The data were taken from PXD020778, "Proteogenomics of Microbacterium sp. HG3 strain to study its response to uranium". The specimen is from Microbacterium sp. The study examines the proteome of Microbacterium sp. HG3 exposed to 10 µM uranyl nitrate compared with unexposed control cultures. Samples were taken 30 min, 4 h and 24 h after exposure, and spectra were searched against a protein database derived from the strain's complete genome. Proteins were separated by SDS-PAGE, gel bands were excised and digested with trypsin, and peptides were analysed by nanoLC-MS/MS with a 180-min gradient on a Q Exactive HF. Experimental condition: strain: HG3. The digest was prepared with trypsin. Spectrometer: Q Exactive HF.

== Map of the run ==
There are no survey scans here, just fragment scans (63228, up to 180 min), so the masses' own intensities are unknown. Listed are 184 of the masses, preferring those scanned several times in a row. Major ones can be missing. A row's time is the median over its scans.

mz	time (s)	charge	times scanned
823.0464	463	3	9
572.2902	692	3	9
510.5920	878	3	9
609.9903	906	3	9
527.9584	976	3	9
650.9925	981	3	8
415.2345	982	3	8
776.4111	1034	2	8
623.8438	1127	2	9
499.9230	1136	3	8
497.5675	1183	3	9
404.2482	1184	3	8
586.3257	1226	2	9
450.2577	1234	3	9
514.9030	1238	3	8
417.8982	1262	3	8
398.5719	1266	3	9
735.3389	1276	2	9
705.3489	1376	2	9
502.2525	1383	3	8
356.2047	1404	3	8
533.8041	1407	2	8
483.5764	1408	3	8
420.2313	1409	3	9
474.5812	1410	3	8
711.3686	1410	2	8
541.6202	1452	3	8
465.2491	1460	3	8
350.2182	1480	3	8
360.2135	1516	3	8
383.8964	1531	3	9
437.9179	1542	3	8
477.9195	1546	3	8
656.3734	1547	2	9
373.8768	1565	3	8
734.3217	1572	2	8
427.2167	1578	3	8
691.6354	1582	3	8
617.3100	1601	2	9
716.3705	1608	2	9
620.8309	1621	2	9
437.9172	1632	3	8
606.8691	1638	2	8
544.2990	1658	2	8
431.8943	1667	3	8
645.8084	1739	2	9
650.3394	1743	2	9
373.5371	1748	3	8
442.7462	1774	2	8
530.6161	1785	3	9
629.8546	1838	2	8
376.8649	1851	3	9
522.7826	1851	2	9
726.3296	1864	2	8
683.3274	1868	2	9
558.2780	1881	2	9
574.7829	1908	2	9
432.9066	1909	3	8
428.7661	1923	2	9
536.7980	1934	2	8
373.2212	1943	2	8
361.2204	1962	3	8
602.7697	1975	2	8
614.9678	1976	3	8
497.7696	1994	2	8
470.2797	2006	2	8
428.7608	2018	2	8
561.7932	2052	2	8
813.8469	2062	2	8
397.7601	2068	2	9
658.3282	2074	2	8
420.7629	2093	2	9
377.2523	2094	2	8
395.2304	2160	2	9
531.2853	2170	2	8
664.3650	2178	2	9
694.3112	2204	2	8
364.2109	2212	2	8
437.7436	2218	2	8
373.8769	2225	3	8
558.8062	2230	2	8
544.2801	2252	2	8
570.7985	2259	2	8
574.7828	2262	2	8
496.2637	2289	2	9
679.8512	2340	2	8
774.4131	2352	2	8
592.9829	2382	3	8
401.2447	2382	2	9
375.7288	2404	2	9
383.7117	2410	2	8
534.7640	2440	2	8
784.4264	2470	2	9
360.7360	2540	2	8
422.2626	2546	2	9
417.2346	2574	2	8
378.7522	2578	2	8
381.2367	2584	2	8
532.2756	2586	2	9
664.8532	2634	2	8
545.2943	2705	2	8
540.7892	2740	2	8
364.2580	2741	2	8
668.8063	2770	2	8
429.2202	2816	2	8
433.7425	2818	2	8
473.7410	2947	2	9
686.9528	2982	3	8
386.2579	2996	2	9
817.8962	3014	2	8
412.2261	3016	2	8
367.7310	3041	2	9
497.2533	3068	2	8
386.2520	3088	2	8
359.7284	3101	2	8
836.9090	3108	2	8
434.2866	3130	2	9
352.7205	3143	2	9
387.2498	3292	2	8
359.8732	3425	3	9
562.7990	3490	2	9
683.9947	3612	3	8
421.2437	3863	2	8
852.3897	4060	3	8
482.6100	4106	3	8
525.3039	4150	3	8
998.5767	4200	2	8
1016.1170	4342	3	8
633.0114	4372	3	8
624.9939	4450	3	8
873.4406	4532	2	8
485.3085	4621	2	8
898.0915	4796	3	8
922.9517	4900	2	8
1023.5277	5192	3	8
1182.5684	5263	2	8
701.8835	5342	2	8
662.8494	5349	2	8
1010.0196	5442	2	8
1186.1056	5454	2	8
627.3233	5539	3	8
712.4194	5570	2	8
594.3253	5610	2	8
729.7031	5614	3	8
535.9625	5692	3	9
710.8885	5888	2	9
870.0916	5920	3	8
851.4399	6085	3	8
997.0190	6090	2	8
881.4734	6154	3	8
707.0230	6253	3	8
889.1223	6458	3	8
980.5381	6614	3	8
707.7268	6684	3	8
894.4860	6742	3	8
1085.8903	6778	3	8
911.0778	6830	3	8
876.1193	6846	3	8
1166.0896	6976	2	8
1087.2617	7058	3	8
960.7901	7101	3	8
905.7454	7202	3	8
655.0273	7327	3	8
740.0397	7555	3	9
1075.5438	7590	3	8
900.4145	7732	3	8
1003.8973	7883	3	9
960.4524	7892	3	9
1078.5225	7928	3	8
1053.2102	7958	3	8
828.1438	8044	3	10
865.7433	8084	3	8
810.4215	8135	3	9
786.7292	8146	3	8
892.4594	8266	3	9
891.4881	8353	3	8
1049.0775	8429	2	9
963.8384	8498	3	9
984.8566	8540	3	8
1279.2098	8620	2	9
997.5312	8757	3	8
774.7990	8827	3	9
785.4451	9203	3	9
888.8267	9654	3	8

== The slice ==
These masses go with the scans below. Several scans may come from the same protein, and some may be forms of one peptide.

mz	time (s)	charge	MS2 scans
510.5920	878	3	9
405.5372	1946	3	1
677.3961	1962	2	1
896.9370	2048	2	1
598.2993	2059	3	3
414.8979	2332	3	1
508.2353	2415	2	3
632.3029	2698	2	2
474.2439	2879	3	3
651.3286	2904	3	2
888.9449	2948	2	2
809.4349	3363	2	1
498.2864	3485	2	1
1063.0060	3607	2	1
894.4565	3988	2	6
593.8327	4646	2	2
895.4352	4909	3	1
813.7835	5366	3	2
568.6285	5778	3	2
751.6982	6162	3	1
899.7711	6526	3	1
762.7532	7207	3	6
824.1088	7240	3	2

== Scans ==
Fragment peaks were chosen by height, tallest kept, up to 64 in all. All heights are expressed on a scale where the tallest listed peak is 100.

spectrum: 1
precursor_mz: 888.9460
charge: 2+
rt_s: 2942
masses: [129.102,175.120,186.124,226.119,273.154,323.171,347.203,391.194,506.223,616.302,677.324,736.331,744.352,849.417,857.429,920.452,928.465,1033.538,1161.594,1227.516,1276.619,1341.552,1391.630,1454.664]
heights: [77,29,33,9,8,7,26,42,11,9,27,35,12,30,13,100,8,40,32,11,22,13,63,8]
Peaks accounted for:
* 175.120 = y1 +R
* 391.194 = y3 +SE
* 506.223 = y4 +D
* 736.331 = y6 +MV
* 849.417 = y7 +L
* 920.452 = y8 +A
* 1033.538 = y9 +I
* 1161.594 = y10 +Q
* 1276.619 = y11 +D
* 1391.630 = y12 +D
* 616.302 = b6
* 744.352 = b7 +Q
* 857.429 = b8 +I
* 928.465 = b9 +A
* 186.124 = GK internal
* 273.154 = SGK internal
Assignment: ISGKDDQIALMVDSER
Confidence: 99%

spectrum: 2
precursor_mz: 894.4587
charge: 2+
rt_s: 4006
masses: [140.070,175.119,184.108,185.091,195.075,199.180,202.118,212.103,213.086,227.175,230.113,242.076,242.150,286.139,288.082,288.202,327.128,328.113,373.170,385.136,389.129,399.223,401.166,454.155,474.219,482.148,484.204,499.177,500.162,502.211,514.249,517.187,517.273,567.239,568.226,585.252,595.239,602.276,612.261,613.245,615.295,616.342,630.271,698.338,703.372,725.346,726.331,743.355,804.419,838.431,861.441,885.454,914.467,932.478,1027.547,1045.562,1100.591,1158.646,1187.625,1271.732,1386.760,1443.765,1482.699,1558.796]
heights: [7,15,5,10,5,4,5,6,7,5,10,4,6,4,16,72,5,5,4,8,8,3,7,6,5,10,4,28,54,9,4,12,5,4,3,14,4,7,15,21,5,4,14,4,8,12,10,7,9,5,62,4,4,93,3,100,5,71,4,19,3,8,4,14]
Peaks accounted for:
* 175.119 = y1 +R
* 288.202 = y2 +I
* 517.273 = y4 +ND
* 616.342 = y5 +V
* 703.372 = y6 +S
* 804.419 = y7 +T
* 861.441 = y8 +G
* 932.478 = y9 +A
* 1045.562 = y10 +I
* 1158.646 = y11 +I
* 1271.732 = y12 +I
* 1386.760 = y13 +D
* 1443.765 = y14 +G
* 1558.796 = y15 +D
* 230.113 = b2 +QT
* 517.187 = b5 +DGD
* 630.271 = b6 +I
* 743.355 = b7 +I
* 914.467 = y9-H2O
* 1027.547 = y10-H2O
* 212.103 = b2-H2O
* 213.086 = b2-NH3
* 327.128 = b3-H2O
* 328.113 = b3-NH3
* 385.136 = b4-NH3
* 499.177 = b5-H2O
* 500.162 = b5-NH3
* 612.261 = b6-H2O
* 613.245 = b6-NH3
* 725.346 = b7-H2O
* 726.331 = b7-NH3
* 838.431 = b8-H2O
* 1482.699 = b15-H2O
* 202.118 = a2
* 602.276 = a6
* 885.454 = prec-H2O++
* 199.180 = II-CO internal
* 227.175 = II internal
* 242.150 = IAG internal
* 286.139 = GDI internal
* 288.082 = DGD internal
* 389.129 = TDGD internal
* 399.223 = GDII internal
* 401.166 = DGDI internal
Assignment: QTDGDIIIAGTSVNDIR
Confidence: 99%

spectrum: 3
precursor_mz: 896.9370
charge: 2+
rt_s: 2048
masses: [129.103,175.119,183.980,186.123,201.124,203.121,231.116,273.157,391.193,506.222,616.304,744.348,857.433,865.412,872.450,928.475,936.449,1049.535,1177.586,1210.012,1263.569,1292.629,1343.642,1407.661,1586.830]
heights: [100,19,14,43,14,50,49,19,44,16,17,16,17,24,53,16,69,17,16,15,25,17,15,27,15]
Relative to scan 1, the neutral mass is about 15.98 Da heavier. Shared peaks include that scan's b6, b7, b8, b9, y1, y3 and y4. Shifted by that mass: scan 1's y7 to 865.412, y8 to 936.449, y9 to 1049.535, y10 to 1177.586, y11 to 1292.629.
Peaks accounted for:
* 175.119 = y1 +R
* 391.193 = y3 +SE
* 506.222 = y4 +D
* 865.412 = y7 +LM[Oxidation]V
* 936.449 = y8 +A
* 1049.535 = y9 +I
* 1177.586 = y10 +Q
* 1292.629 = y11 +D
* 1407.661 = y12 +D
* 201.124 = b2 +IS
* 616.304 = b6
* 744.348 = b7 +Q
* 857.433 = b8 +I
* 928.475 = b9 +A
* 872.450 = y8-CH4SO
* 1343.642 = y12-CH4SO
* 186.123 = GK internal
* 273.157 = SGK internal
Assignment: ISGKDDQIALM[Oxidation]VDSER
Confidence: 90%

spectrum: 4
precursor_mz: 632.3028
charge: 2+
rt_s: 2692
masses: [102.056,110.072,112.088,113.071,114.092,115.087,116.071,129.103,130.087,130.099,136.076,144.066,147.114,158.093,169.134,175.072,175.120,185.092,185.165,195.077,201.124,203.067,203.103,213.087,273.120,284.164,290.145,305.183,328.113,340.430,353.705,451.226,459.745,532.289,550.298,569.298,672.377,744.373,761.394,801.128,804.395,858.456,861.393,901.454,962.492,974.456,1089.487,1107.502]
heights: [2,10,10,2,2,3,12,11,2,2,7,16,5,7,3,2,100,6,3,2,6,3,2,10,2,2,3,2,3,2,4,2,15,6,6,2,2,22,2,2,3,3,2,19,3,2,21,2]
Peaks accounted for:
* 175.120 = y1 +R
* 290.145 = y2 +D
* 550.298 = y4 +FI
* 353.705 = y5++ +R
* 459.745 = y7++ +PD
* 144.066 = b1 +[Acetyl]-T
* 974.456 = b8
* 1089.487 = b9 +D
* 158.093 = y1-NH3
* 273.120 = y2-NH3
* 532.289 = y4-H2O
* 804.395 = y6-NH3
* 901.454 = y7-NH3
* 451.226 = y7-NH3++
* 213.087 = b2-H2O
* 328.113 = b3-H2O
* 116.071 = a1
* 203.103 = a2
* 175.072 = SD-CO internal
* 203.067 = SD internal
* 744.373 = PDRFID internal
* 112.088 = Imm-R-NH3
Assignment: [Acetyl]-TSDPDRFIDR
Confidence: 99%

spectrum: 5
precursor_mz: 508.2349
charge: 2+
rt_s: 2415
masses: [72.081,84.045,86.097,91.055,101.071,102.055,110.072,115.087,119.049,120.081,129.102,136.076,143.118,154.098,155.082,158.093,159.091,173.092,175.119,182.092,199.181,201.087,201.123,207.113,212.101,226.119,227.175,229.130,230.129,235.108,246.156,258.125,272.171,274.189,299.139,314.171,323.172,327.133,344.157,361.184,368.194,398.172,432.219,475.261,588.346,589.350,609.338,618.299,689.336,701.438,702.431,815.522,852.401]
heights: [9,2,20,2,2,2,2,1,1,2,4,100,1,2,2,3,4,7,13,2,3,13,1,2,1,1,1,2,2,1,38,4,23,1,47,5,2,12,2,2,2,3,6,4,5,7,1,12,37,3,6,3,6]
Peaks accounted for:
* 175.119 = y1 +R
* 246.156 = y2 +A
* 361.184 = y3 +D
* 432.219 = y4 +A
* 618.299 = y5 +W
* 689.336 = y6 +A
* 852.401 = y7 +Y
* 327.133 = b2 +YY
* 398.172 = b3 +A
* 158.093 = y1-NH3
* 229.130 = y2-NH3
* 344.157 = y3-NH3
* 299.139 = a2
* 207.113 = YA-CO internal
* 230.129 = AW-CO internal
* 235.108 = YA internal
* 258.125 = AW internal
* 136.076 = Imm-Y
* 159.091 = Imm-W
Assignment: YYAWADAR
Confidence: 99%

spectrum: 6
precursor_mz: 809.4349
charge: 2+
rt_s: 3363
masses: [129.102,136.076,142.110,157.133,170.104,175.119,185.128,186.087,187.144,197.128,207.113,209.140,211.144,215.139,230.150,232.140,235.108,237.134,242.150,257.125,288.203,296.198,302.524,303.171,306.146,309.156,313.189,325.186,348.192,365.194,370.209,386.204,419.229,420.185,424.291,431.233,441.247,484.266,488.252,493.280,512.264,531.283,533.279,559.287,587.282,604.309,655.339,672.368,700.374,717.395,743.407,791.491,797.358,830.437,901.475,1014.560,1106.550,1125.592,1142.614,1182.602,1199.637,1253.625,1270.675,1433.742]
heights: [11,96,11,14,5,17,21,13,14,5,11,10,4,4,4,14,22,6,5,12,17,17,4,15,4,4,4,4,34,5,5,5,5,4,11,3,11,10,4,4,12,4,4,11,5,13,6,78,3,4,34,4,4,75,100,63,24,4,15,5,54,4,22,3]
Peaks accounted for:
* 175.119 = y1 +R
* 288.203 = y2 +L
* 672.368 = y6
* 743.407 = y7 +A
* 830.437 = y8 +S
* 901.475 = y9 +A
* 1014.560 = y10 +L
* 1142.614 = y11 +Q
* 1199.637 = y12 +G
* 1270.675 = y13 +A
* 1433.742 = y14 +Y
* 185.128 = b2 +LA
* 348.192 = b3 +Y
* 419.229 = b4 +A
* 604.309 = b6 +GQ
* 717.395 = b7 +L
* 655.339 = y6-NH3
* 1125.592 = y11-NH3
* 1182.602 = y12-NH3
* 587.282 = b6-NH3
* 157.133 = a2
* 186.087 = GQ internal
* 207.113 = AY-CO internal
* 235.108 = AY internal
* 242.150 = QL internal
* 257.125 = AGQ internal
* 306.146 = AYA internal
* 313.189 = QLA internal
* 370.209 = AGQL internal
* 420.185 = YAGQ internal
* 136.076 = Imm-Y
Assignment: LAYAGQLASAPGTELR
Confidence: 99%

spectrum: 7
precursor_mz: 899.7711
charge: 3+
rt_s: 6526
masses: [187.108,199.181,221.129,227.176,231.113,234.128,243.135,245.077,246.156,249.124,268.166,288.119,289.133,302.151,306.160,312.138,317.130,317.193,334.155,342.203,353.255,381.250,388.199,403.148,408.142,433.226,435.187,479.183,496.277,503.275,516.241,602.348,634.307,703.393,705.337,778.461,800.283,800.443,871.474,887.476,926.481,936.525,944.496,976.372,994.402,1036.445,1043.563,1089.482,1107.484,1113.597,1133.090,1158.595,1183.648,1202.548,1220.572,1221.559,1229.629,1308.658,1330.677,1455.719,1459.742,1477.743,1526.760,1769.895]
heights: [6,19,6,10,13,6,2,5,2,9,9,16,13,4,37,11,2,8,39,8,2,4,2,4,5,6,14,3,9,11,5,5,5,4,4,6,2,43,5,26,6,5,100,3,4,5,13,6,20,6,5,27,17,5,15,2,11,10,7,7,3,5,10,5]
Peaks accounted for:
* 246.156 = y2 +AR
* 317.193 = y3 +A
* 503.275 = y4 +W
* 602.348 = y5 +V
* 703.393 = y6 +T
* 800.443 = y7 +P
* 887.476 = y8 +S
* 944.496 = y9 +G
* 1043.563 = y10 +V
* 1158.595 = y11 +D
* 1229.629 = y12 +A
* 1330.677 = y13 +T
* 1477.743 = y14 +F
* 227.176 = b2 +LL
* 342.203 = b3 +D
* 634.307 = b5 +EY
* 1036.445 = b9
* 1107.484 = b10 +A
* 1220.572 = b11 +I
* 926.481 = y9-H2O
* 1459.742 = y14-H2O
* 1089.482 = b10-H2O
* 1202.548 = b11-H2O
* 199.181 = a2
* 221.129 = FT-CO internal
* 231.113 = FT-H2O internal
* 245.077 = DE internal
* 249.124 = FT internal
* 288.119 = ATD internal
* 403.148 = ATDD internal
* 408.142 = DEY internal
* 435.187 = FTAD internal
Assignment: LLDEYATDDAIFTADVGSPTVWAAR
Confidence: 99%

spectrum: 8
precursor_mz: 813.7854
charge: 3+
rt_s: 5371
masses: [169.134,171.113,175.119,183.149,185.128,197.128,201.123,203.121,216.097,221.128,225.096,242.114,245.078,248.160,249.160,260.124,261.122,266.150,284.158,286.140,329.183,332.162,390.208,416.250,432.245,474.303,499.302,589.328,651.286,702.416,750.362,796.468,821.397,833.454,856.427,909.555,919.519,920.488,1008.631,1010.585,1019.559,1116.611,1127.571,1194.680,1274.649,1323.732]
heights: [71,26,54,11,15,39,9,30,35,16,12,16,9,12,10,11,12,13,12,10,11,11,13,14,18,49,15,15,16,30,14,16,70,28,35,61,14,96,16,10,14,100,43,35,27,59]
Peaks accounted for:
* 175.119 = y1 +R
* 474.303 = y4 +VSI
* 589.328 = y5 +D
* 702.416 = y6 +L
* 833.454 = y7 +M
* 920.488 = y8 +S
* 1019.559 = y9 +V
* 1116.611 = y10 +P
* 185.128 = b2 +AL
* 499.302 = b5 +ASR
* 796.468 = b8 +PSL
* 909.555 = b9 +L
* 1008.631 = b10 +V
* 1194.680 = b12 +AD
* 1323.732 = b13 +E
* 169.134 = PV-CO internal
* 171.113 = VA internal
* 197.128 = PV internal
* 201.123 = SL internal
* 245.078 = DE internal
* 266.150 = PVS-H2O internal
* 284.158 = PVS internal
* 286.140 = VAD internal
Assignment: ALASRPSLLVADEPVSMLDVSIR
Confidence: 90%

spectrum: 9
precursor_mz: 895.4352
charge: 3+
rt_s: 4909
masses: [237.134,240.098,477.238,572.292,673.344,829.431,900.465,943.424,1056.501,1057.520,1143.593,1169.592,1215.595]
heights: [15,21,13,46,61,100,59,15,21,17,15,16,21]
Peaks accounted for:
* 572.292 = y4
* 673.344 = y5 +T
* 829.431 = y7 +GV
* 900.465 = y8 +A
* 943.424 = b10
* 1056.501 = b11 +L
* 1169.592 = b12 +I
Assignment: ASGHPGTSTFLIEQDGWAGVTPNWR
Confidence: 90%

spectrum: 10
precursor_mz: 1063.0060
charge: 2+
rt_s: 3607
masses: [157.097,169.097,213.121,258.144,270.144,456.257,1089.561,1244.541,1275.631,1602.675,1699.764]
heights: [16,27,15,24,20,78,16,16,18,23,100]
Peaks accounted for:
* 456.257 = y4
* 1089.561 = y9
* 1275.631 = y11 +AD
* 1699.764 = y15
* 157.097 = b2 +GV
* 258.144 = b3 +T
* 169.097 = PA internal
* 270.144 = TPA internal
Assignment: GVTPAPPDDADEVIYEPSPR
Confidence: 90%

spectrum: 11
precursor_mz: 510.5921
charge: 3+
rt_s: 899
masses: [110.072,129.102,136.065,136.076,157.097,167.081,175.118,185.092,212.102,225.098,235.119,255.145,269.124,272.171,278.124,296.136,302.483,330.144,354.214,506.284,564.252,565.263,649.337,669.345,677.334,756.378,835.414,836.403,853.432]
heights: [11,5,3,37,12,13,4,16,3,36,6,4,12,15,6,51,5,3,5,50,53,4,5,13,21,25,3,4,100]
Peaks accounted for:
* 175.118 = y1 +R
* 272.171 = y2 +P
* 506.284 = y4 +PH
* 669.345 = y5 +Y
* 756.378 = y6 +S
* 853.432 = y7 +P
* 225.098 = b2 +SH
* 296.136 = b3 +A
* 564.252 = b6 +PNG
* 677.334 = b7 +I
* 255.145 = y2-NH3
* 835.414 = y7-H2O
* 836.403 = y7-NH3
* 278.124 = b3-H2O
* 649.337 = a7
* 157.097 = PS-CO internal
* 167.081 = PS-H2O internal
* 185.092 = PS internal
* 212.102 = PN internal
* 235.119 = PH internal
* 269.124 = PNG internal
* 110.072 = Imm-H
* 136.076 = Imm-Y
Assignment: SHAPNGIPSYPHPR
Confidence: 99%

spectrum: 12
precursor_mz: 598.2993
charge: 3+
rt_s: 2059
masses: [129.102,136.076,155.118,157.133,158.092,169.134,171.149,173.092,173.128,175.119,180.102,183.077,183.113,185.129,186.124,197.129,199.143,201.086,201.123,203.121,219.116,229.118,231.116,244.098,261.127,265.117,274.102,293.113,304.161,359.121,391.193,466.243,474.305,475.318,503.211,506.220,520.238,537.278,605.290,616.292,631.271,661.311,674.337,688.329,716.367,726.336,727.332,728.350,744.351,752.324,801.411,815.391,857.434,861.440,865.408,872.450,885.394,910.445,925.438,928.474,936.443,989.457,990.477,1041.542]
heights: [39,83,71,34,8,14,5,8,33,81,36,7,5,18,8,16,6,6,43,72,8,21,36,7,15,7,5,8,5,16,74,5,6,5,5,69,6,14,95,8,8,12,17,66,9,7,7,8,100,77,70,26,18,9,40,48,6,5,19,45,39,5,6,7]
Same neutral mass as scan 3, at another charge and at about the same time. The peaks in common include that scan's b7, b8, b9, y1, y3, y4, y7 and y8.
Peaks accounted for:
* 175.119 = y1 +R
* 304.161 = y2 +E
* 391.193 = y3 +S
* 506.220 = y4 +D
* 605.290 = y5 +V
* 752.324 = y6 +M[Oxidation]
* 865.408 = y7 +L
* 936.443 = y8 +A
* 201.123 = b2 +IS
* 616.292 = b6
* 744.351 = b7 +Q
* 857.434 = b8 +I
* 928.474 = b9 +A
* 158.092 = y1-NH3
* 688.329 = y6-CH4SO
* 801.411 = y7-CH4SO
* 872.450 = y8-CH4SO
* 183.113 = b2-H2O
* 726.336 = b7-H2O
* 173.128 = a2
* 157.133 = IA-CO internal
* 185.129 = IA internal
* 186.124 = GK internal
* 261.127 = LM[Oxidation] internal
* 359.121 = DDQ internal
Assignment: ISGKDDQIALM[Oxidation]VDSER
Confidence: 99%

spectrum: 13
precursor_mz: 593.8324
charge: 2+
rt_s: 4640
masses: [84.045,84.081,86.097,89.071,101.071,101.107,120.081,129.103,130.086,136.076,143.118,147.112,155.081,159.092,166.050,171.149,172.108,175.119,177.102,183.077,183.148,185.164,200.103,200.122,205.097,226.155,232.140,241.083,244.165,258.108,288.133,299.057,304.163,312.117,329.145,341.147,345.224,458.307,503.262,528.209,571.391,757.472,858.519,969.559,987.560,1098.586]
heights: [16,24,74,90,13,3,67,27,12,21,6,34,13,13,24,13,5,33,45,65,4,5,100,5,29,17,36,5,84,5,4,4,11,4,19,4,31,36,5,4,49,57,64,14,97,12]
Peaks accounted for:
* 175.119 = y1 +R
* 232.140 = y2 +G
* 345.224 = y3 +L
* 458.307 = y4 +L
* 571.391 = y5 +L
* 757.472 = y6 +W
* 858.519 = y7 +T
* 987.560 = y8 +E
* 200.103 = b2 +AQ
* 329.145 = b3 +E
* 969.559 = y8-H2O
* 1098.586 = y9-NH3
* 183.077 = b2-NH3
* 312.117 = b3-NH3
* 172.108 = a2
* 258.108 = QE internal
* 288.133 = TW internal
* 84.045 = Imm-E-H2O
* 86.097 = Imm-L/I
* 101.071 = Imm-Q
* 159.092 = Imm-W
Assignment: AQETWLLLGR
Confidence: 99%

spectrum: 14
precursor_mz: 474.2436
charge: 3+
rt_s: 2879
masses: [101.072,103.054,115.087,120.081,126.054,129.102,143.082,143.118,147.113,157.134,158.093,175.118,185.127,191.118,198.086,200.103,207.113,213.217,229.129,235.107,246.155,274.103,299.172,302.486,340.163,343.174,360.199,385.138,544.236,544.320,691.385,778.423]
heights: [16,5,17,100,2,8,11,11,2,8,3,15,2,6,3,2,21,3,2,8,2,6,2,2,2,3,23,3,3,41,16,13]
Peaks accounted for:
* 175.118 = y1 +R
* 246.155 = y2 +A
* 360.199 = y3 +N
* 544.320 = y5 +AL
* 691.385 = y6 +F
* 778.423 = y7 +S
* 143.082 = b2 +AA
* 544.236 = b6
* 158.093 = y1-NH3
* 229.129 = y2-NH3
* 343.174 = y3-NH3
* 340.163 = b4-H2O
* 115.087 = a2
* 157.134 = AL-CO internal
* 185.127 = AL internal
* 200.103 = AQ internal
* 207.113 = SF-CO internal
* 235.107 = SF internal
* 274.103 = SEG internal
* 299.172 = ALN internal
* 101.072 = Imm-Q
* 120.081 = Imm-F
Assignment: AAQSEGVSFALNAR
Confidence: 99%

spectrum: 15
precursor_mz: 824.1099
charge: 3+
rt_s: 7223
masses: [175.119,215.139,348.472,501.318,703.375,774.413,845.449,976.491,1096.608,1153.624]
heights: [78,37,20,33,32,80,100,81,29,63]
Peaks accounted for:
* 175.119 = y1 +R
* 501.318 = y4 +NVL
* 703.375 = y6 +SD
* 774.413 = y7 +A
* 845.449 = y8 +A
* 976.491 = y9 +M
* 1096.608 = b11
Assignment: AGLLHAYLSGLGVEIMAASDNVLR
Confidence: 90%

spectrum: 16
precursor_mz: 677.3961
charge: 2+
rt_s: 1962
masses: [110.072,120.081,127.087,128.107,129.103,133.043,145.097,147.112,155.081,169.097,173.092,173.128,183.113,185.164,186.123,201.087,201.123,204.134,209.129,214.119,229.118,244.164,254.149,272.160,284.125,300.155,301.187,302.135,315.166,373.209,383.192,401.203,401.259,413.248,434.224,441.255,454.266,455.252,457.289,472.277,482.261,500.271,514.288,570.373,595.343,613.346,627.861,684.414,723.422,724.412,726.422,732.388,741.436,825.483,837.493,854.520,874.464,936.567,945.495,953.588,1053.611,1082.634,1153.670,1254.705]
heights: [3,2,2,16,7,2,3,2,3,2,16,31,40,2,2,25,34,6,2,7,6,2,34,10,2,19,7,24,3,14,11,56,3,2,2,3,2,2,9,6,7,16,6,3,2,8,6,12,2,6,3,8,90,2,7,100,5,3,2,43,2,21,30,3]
Peaks accounted for:
* 147.112 = y1 +K
* 244.164 = y2 +P
* 301.187 = y3 +G
* 457.289 = y4 +R
* 570.373 = y5 +L
* 684.414 = y6 +N
* 741.436 = y7 +G
* 854.520 = y8 +I
* 953.588 = y9 +V
* 1082.634 = y10 +E
* 1153.670 = y11 +A
* 1254.705 = y12 +T
* 627.861 = y12++
* 201.123 = b2 +VT
* 272.160 = b3 +A
* 401.203 = b4 +E
* 500.271 = b5 +V
* 613.346 = b6 +I
* 1053.611 = b10
* 129.103 = y1-H2O
* 724.412 = y7-NH3
* 837.493 = y8-NH3
* 936.567 = y9-NH3
* 183.113 = b2-H2O
* 254.149 = b3-H2O
* 383.192 = b4-H2O
* 482.261 = b5-H2O
* 595.343 = b6-H2O
* 173.128 = a2
* 373.209 = a4
* 472.277 = a5
* 127.087 = GP-CO internal
* 145.097 = TA-CO internal
* 155.081 = GP internal
* 173.092 = TA internal
* 201.087 = AE internal
* 229.118 = EV internal
* 284.125 = TAE-H2O internal
* 300.155 = AEV internal
* 302.135 = TAE internal
* 441.255 = GNLR internal
Assignment: VTAEVIGNLRGPK
Confidence: 99%

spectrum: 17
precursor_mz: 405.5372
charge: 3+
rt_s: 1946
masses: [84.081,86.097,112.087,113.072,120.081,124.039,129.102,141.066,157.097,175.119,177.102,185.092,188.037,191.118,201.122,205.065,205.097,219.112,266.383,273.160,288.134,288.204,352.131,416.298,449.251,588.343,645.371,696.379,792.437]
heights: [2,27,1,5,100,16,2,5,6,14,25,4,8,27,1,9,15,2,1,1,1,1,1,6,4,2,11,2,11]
Peaks accounted for:
* 175.119 = y1 +R
* 288.204 = y2 +L
* 416.298 = y3 +K
* 588.343 = y5 +GD
* 645.371 = y6 +G
* 792.437 = y7 +F
* 219.112 = b2 +AF
* 191.118 = a2
* 177.102 = FG-CO internal
* 205.065 = GM[Oxidation] internal
* 205.097 = FG internal
* 352.131 = FGM[Oxidation] internal
* 84.081 = Imm-K-NH3
* 86.097 = Imm-L/I
* 112.087 = Imm-R-NH3
* 120.081 = Imm-F
Assignment: AFGM[Oxidation]FGGDKLR
Confidence: 99%

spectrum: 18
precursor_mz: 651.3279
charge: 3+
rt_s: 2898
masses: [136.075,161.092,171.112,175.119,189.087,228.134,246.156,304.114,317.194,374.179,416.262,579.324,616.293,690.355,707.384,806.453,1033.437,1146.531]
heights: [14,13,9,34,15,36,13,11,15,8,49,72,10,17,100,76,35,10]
Peaks accounted for:
* 175.119 = y1 +R
* 246.156 = y2 +A
* 317.194 = y3 +A
* 416.262 = y4 +V
* 579.324 = y5 +Y
* 707.384 = y6 +Q
* 806.453 = y7 +V
* 189.087 = b2 +TS
* 304.114 = b3 +D
* 1033.437 = b10
* 1146.531 = b11 +I
* 690.355 = y6-NH3
* 161.092 = a2
* 171.112 = VA internal
* 228.134 = VQ internal
* 136.075 = Imm-Y
Assignment: TSDVQKGDDSIVQYVAAR
Confidence: 99%

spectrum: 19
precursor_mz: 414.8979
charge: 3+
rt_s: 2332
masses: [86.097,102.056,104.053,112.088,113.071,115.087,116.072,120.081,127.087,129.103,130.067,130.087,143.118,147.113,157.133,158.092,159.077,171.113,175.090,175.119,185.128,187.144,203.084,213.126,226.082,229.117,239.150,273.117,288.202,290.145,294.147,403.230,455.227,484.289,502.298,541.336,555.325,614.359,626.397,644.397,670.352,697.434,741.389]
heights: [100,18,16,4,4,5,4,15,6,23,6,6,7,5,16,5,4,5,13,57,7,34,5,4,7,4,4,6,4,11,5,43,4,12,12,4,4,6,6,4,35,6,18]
Peaks accounted for:
* 175.119 = y1 +R
* 290.145 = y2 +D
* 403.230 = y3 +I
* 502.298 = y4 +V
* 484.289 = b4
* 555.325 = b5 +A
* 670.352 = b6 +D
* 741.389 = b7 +A
* 158.092 = y1-NH3
* 273.117 = y2-NH3
* 239.150 = b2-NH3
* 143.118 = AV-CO internal
* 171.113 = AV internal
* 229.117 = LD internal
* 86.097 = Imm-L/I
* 112.088 = Imm-R-NH3
Assignment: VRLDADAVIDR
Confidence: 99%

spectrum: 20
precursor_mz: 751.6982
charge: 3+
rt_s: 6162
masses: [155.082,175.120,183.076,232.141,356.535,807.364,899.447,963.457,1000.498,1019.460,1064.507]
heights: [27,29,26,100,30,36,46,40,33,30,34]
Peaks accounted for:
* 175.120 = y1 +R
* 232.141 = y2 +G
* 807.364 = y7
* 963.457 = y9 +GV
* 1064.507 = y10 +T
* 1019.460 = b10
* 183.076 = b2-H2O
Assignment: EAGFEVTDVAAVTGVAEM[Oxidation]LDGR
Confidence: 90%

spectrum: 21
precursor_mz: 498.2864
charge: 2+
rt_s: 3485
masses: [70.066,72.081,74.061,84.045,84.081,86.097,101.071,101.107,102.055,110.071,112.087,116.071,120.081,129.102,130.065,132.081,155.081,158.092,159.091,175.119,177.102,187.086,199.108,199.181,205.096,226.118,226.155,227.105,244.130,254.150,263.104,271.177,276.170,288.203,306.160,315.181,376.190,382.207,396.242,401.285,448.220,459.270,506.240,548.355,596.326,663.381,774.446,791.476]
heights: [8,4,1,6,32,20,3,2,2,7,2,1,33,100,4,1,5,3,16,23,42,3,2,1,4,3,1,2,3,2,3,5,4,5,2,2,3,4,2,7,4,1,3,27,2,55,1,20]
Peaks accounted for:
* 175.119 = y1 +R
* 288.203 = y2 +L
* 401.285 = y3 +L
* 548.355 = y4 +F
* 663.381 = y5 +D
* 791.476 = y6 +K
* 396.242 = y6++
* 205.096 = b2 +GF
* 448.220 = b4 +KD
* 158.092 = y1-NH3
* 271.177 = y2-NH3
* 774.446 = y6-NH3
* 187.086 = b2-H2O
* 315.181 = b3-H2O
* 177.102 = a2
* 244.130 = KD internal
* 263.104 = DF internal
* 276.170 = FK internal
* 84.081 = Imm-K-NH3
* 86.097 = Imm-L/I
* 101.107 = Imm-K
* 112.087 = Imm-R-NH3
* 120.081 = Imm-F
Assignment: GFKDFLLR
Confidence: 95%

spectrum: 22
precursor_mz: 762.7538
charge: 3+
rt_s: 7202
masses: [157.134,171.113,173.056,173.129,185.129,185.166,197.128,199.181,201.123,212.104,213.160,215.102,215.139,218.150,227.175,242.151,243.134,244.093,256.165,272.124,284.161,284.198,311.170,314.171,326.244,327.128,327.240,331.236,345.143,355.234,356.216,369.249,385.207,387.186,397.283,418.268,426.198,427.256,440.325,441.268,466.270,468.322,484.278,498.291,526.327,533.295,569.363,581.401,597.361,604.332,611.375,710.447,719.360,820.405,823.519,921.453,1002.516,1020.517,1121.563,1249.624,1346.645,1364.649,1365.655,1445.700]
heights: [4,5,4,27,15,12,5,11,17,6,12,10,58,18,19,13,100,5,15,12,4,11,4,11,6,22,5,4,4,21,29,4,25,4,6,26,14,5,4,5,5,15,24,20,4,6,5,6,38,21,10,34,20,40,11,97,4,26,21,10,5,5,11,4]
Peaks accounted for:
* 218.150 = y2 +AK
* 331.236 = y3 +L
* 418.268 = y4 +S
* 533.295 = y5 +D
* 604.332 = y6 +A
* 719.360 = y7 +D
* 820.405 = y8 +T
* 921.453 = y9 +T
* 1020.517 = y10 +V
* 1121.563 = y11 +T
* 1249.624 = y13 +GA
* 1364.649 = y14 +D
* 243.134 = b2 +IE
* 356.216 = b3 +L
* 427.256 = b4 +A
* 498.291 = b5 +A
* 597.361 = b6 +V
* 710.447 = b7 +L
* 823.519 = b8 +L
* 201.123 = y2-NH3
* 1002.516 = y10-H2O
* 1346.645 = y14-H2O
* 1445.700 = y15-H2O
* 215.139 = a2
* 569.363 = a6
* 157.134 = LA-CO internal
* 171.113 = AV internal
* 173.056 = DG internal
* 185.129 = LA internal
* 185.166 = VL-CO internal
* 199.181 = LL-CO internal
* 213.160 = VL internal
* 215.102 = VD internal
* 227.175 = LL internal
* 242.151 = AAV internal
* 244.093 = DGA internal
* 256.165 = LAA internal
* 272.124 = VDG internal
* 284.198 = AVL internal
* 314.171 = ELA internal
* 326.244 = VLL internal
* 345.143 = DGAT internal
* 355.234 = LAAV internal
* 385.207 = ELAA internal
* 387.186 = ADSL internal
* 397.283 = AVLL internal
* 441.268 = LLVD internal
Assignment: IELAAVLLVDGATVTTDADSLAK
Confidence: 99%

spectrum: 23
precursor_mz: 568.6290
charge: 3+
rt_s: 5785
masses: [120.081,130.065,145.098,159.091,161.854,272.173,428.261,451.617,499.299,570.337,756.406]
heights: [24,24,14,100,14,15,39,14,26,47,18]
Peaks accounted for:
* 272.173 = y2 +PR
* 428.261 = y4 +GV
* 499.299 = y5 +A
* 570.337 = y6 +A
* 756.406 = y7 +W
* 159.091 = Imm-W
Assignment: C[Carbamidomethyl]GAVMIEALWAAGVPR isolated at M+3
Confidence: 90%

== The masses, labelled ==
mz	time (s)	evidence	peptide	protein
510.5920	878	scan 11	SHAPNGIPSYPHPR	-
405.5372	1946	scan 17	AFGM[Oxidation]FGGDKLR	-
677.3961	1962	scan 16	VTAEVIGNLRGPK	rplU
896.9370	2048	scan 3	ISGKDDQIALM[Oxidation]VDSER	Primosomal protein (A0AAJ5VDH8)
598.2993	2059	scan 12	ISGKDDQIALM[Oxidation]VDSER	Primosomal protein (A0AAJ5VDH8)
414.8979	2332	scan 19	VRLDADAVIDR	ABC transporter ATP-binding protein (A0AAD3X0D9)
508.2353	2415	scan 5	YYAWADAR	-
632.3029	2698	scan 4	[Acetyl]-TSDPDRFIDR	-
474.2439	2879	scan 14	AAQSEGVSFALNAR	-
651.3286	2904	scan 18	TSDVQKGDDSIVQYVAAR	TM0106 family RecB-like putative nuclease (A0ACD4B821)
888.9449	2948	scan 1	ISGKDDQIALMVDSER	Primosomal protein (A0AAJ5VDH8)
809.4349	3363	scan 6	LAYAGQLASAPGTELR	TM0106 family RecB-like putative nuclease (A0ACD4B821)
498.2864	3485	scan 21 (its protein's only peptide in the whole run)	GFKDFLLR	mscL (rests on one peptide)
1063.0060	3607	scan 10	GVTPAPPDDADEVIYEPSPR	TM0106 family RecB-like putative nuclease (A0ACD4B821)
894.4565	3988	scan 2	QTDGDIIIAGTSVNDIR	-
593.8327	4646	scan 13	AQETWLLLGR	-
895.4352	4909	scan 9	ASGHPGTSTFLIEQDGWAGVTPNWR	-
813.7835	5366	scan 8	ALASRPSLLVADEPVSMLDVSIR	ABC transporter ATP-binding protein (A0AAD3X0D9)
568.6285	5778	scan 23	C[Carbamidomethyl]GAVMIEALWAAGVPR isolated at M+3	-
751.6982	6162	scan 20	EAGFEVTDVAAVTGVAEM[Oxidation]LDGR	-
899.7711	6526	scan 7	LLDEYATDDAIFTADVGSPTVWAAR	-
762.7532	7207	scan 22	IELAAVLLVDGATVTTDADSLAK	rplU
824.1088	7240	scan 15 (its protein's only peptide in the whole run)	AGLLHAYLSGLGVEIMAASDNVLR	manA (rests on one peptide)

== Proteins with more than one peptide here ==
- Scans 6, 10 and 18: 3 peptides of TM0106 family RecB-like putative nuclease (NMQ05_03585, A0ACD4B821, Microbacterium maritypicum). These scans cover residues 464-481, 525-544 and 972-987 of its 1156 residues.
- Scans 8 and 19: 2 peptides of ABC transporter ATP-binding protein (F6W70_11465, A0AAD3X0D9, Microbacterium maritypicum). These scans cover residues 133-143 and 161-183 of its 268 residues.
- Scans 16 and 22: 2 peptides of 50S ribosomal protein L21 (rplU, A0ACD4BAA8, Microbacterium maritypicum). These scans cover residues 34-56 and 59-71 of its 102 residues.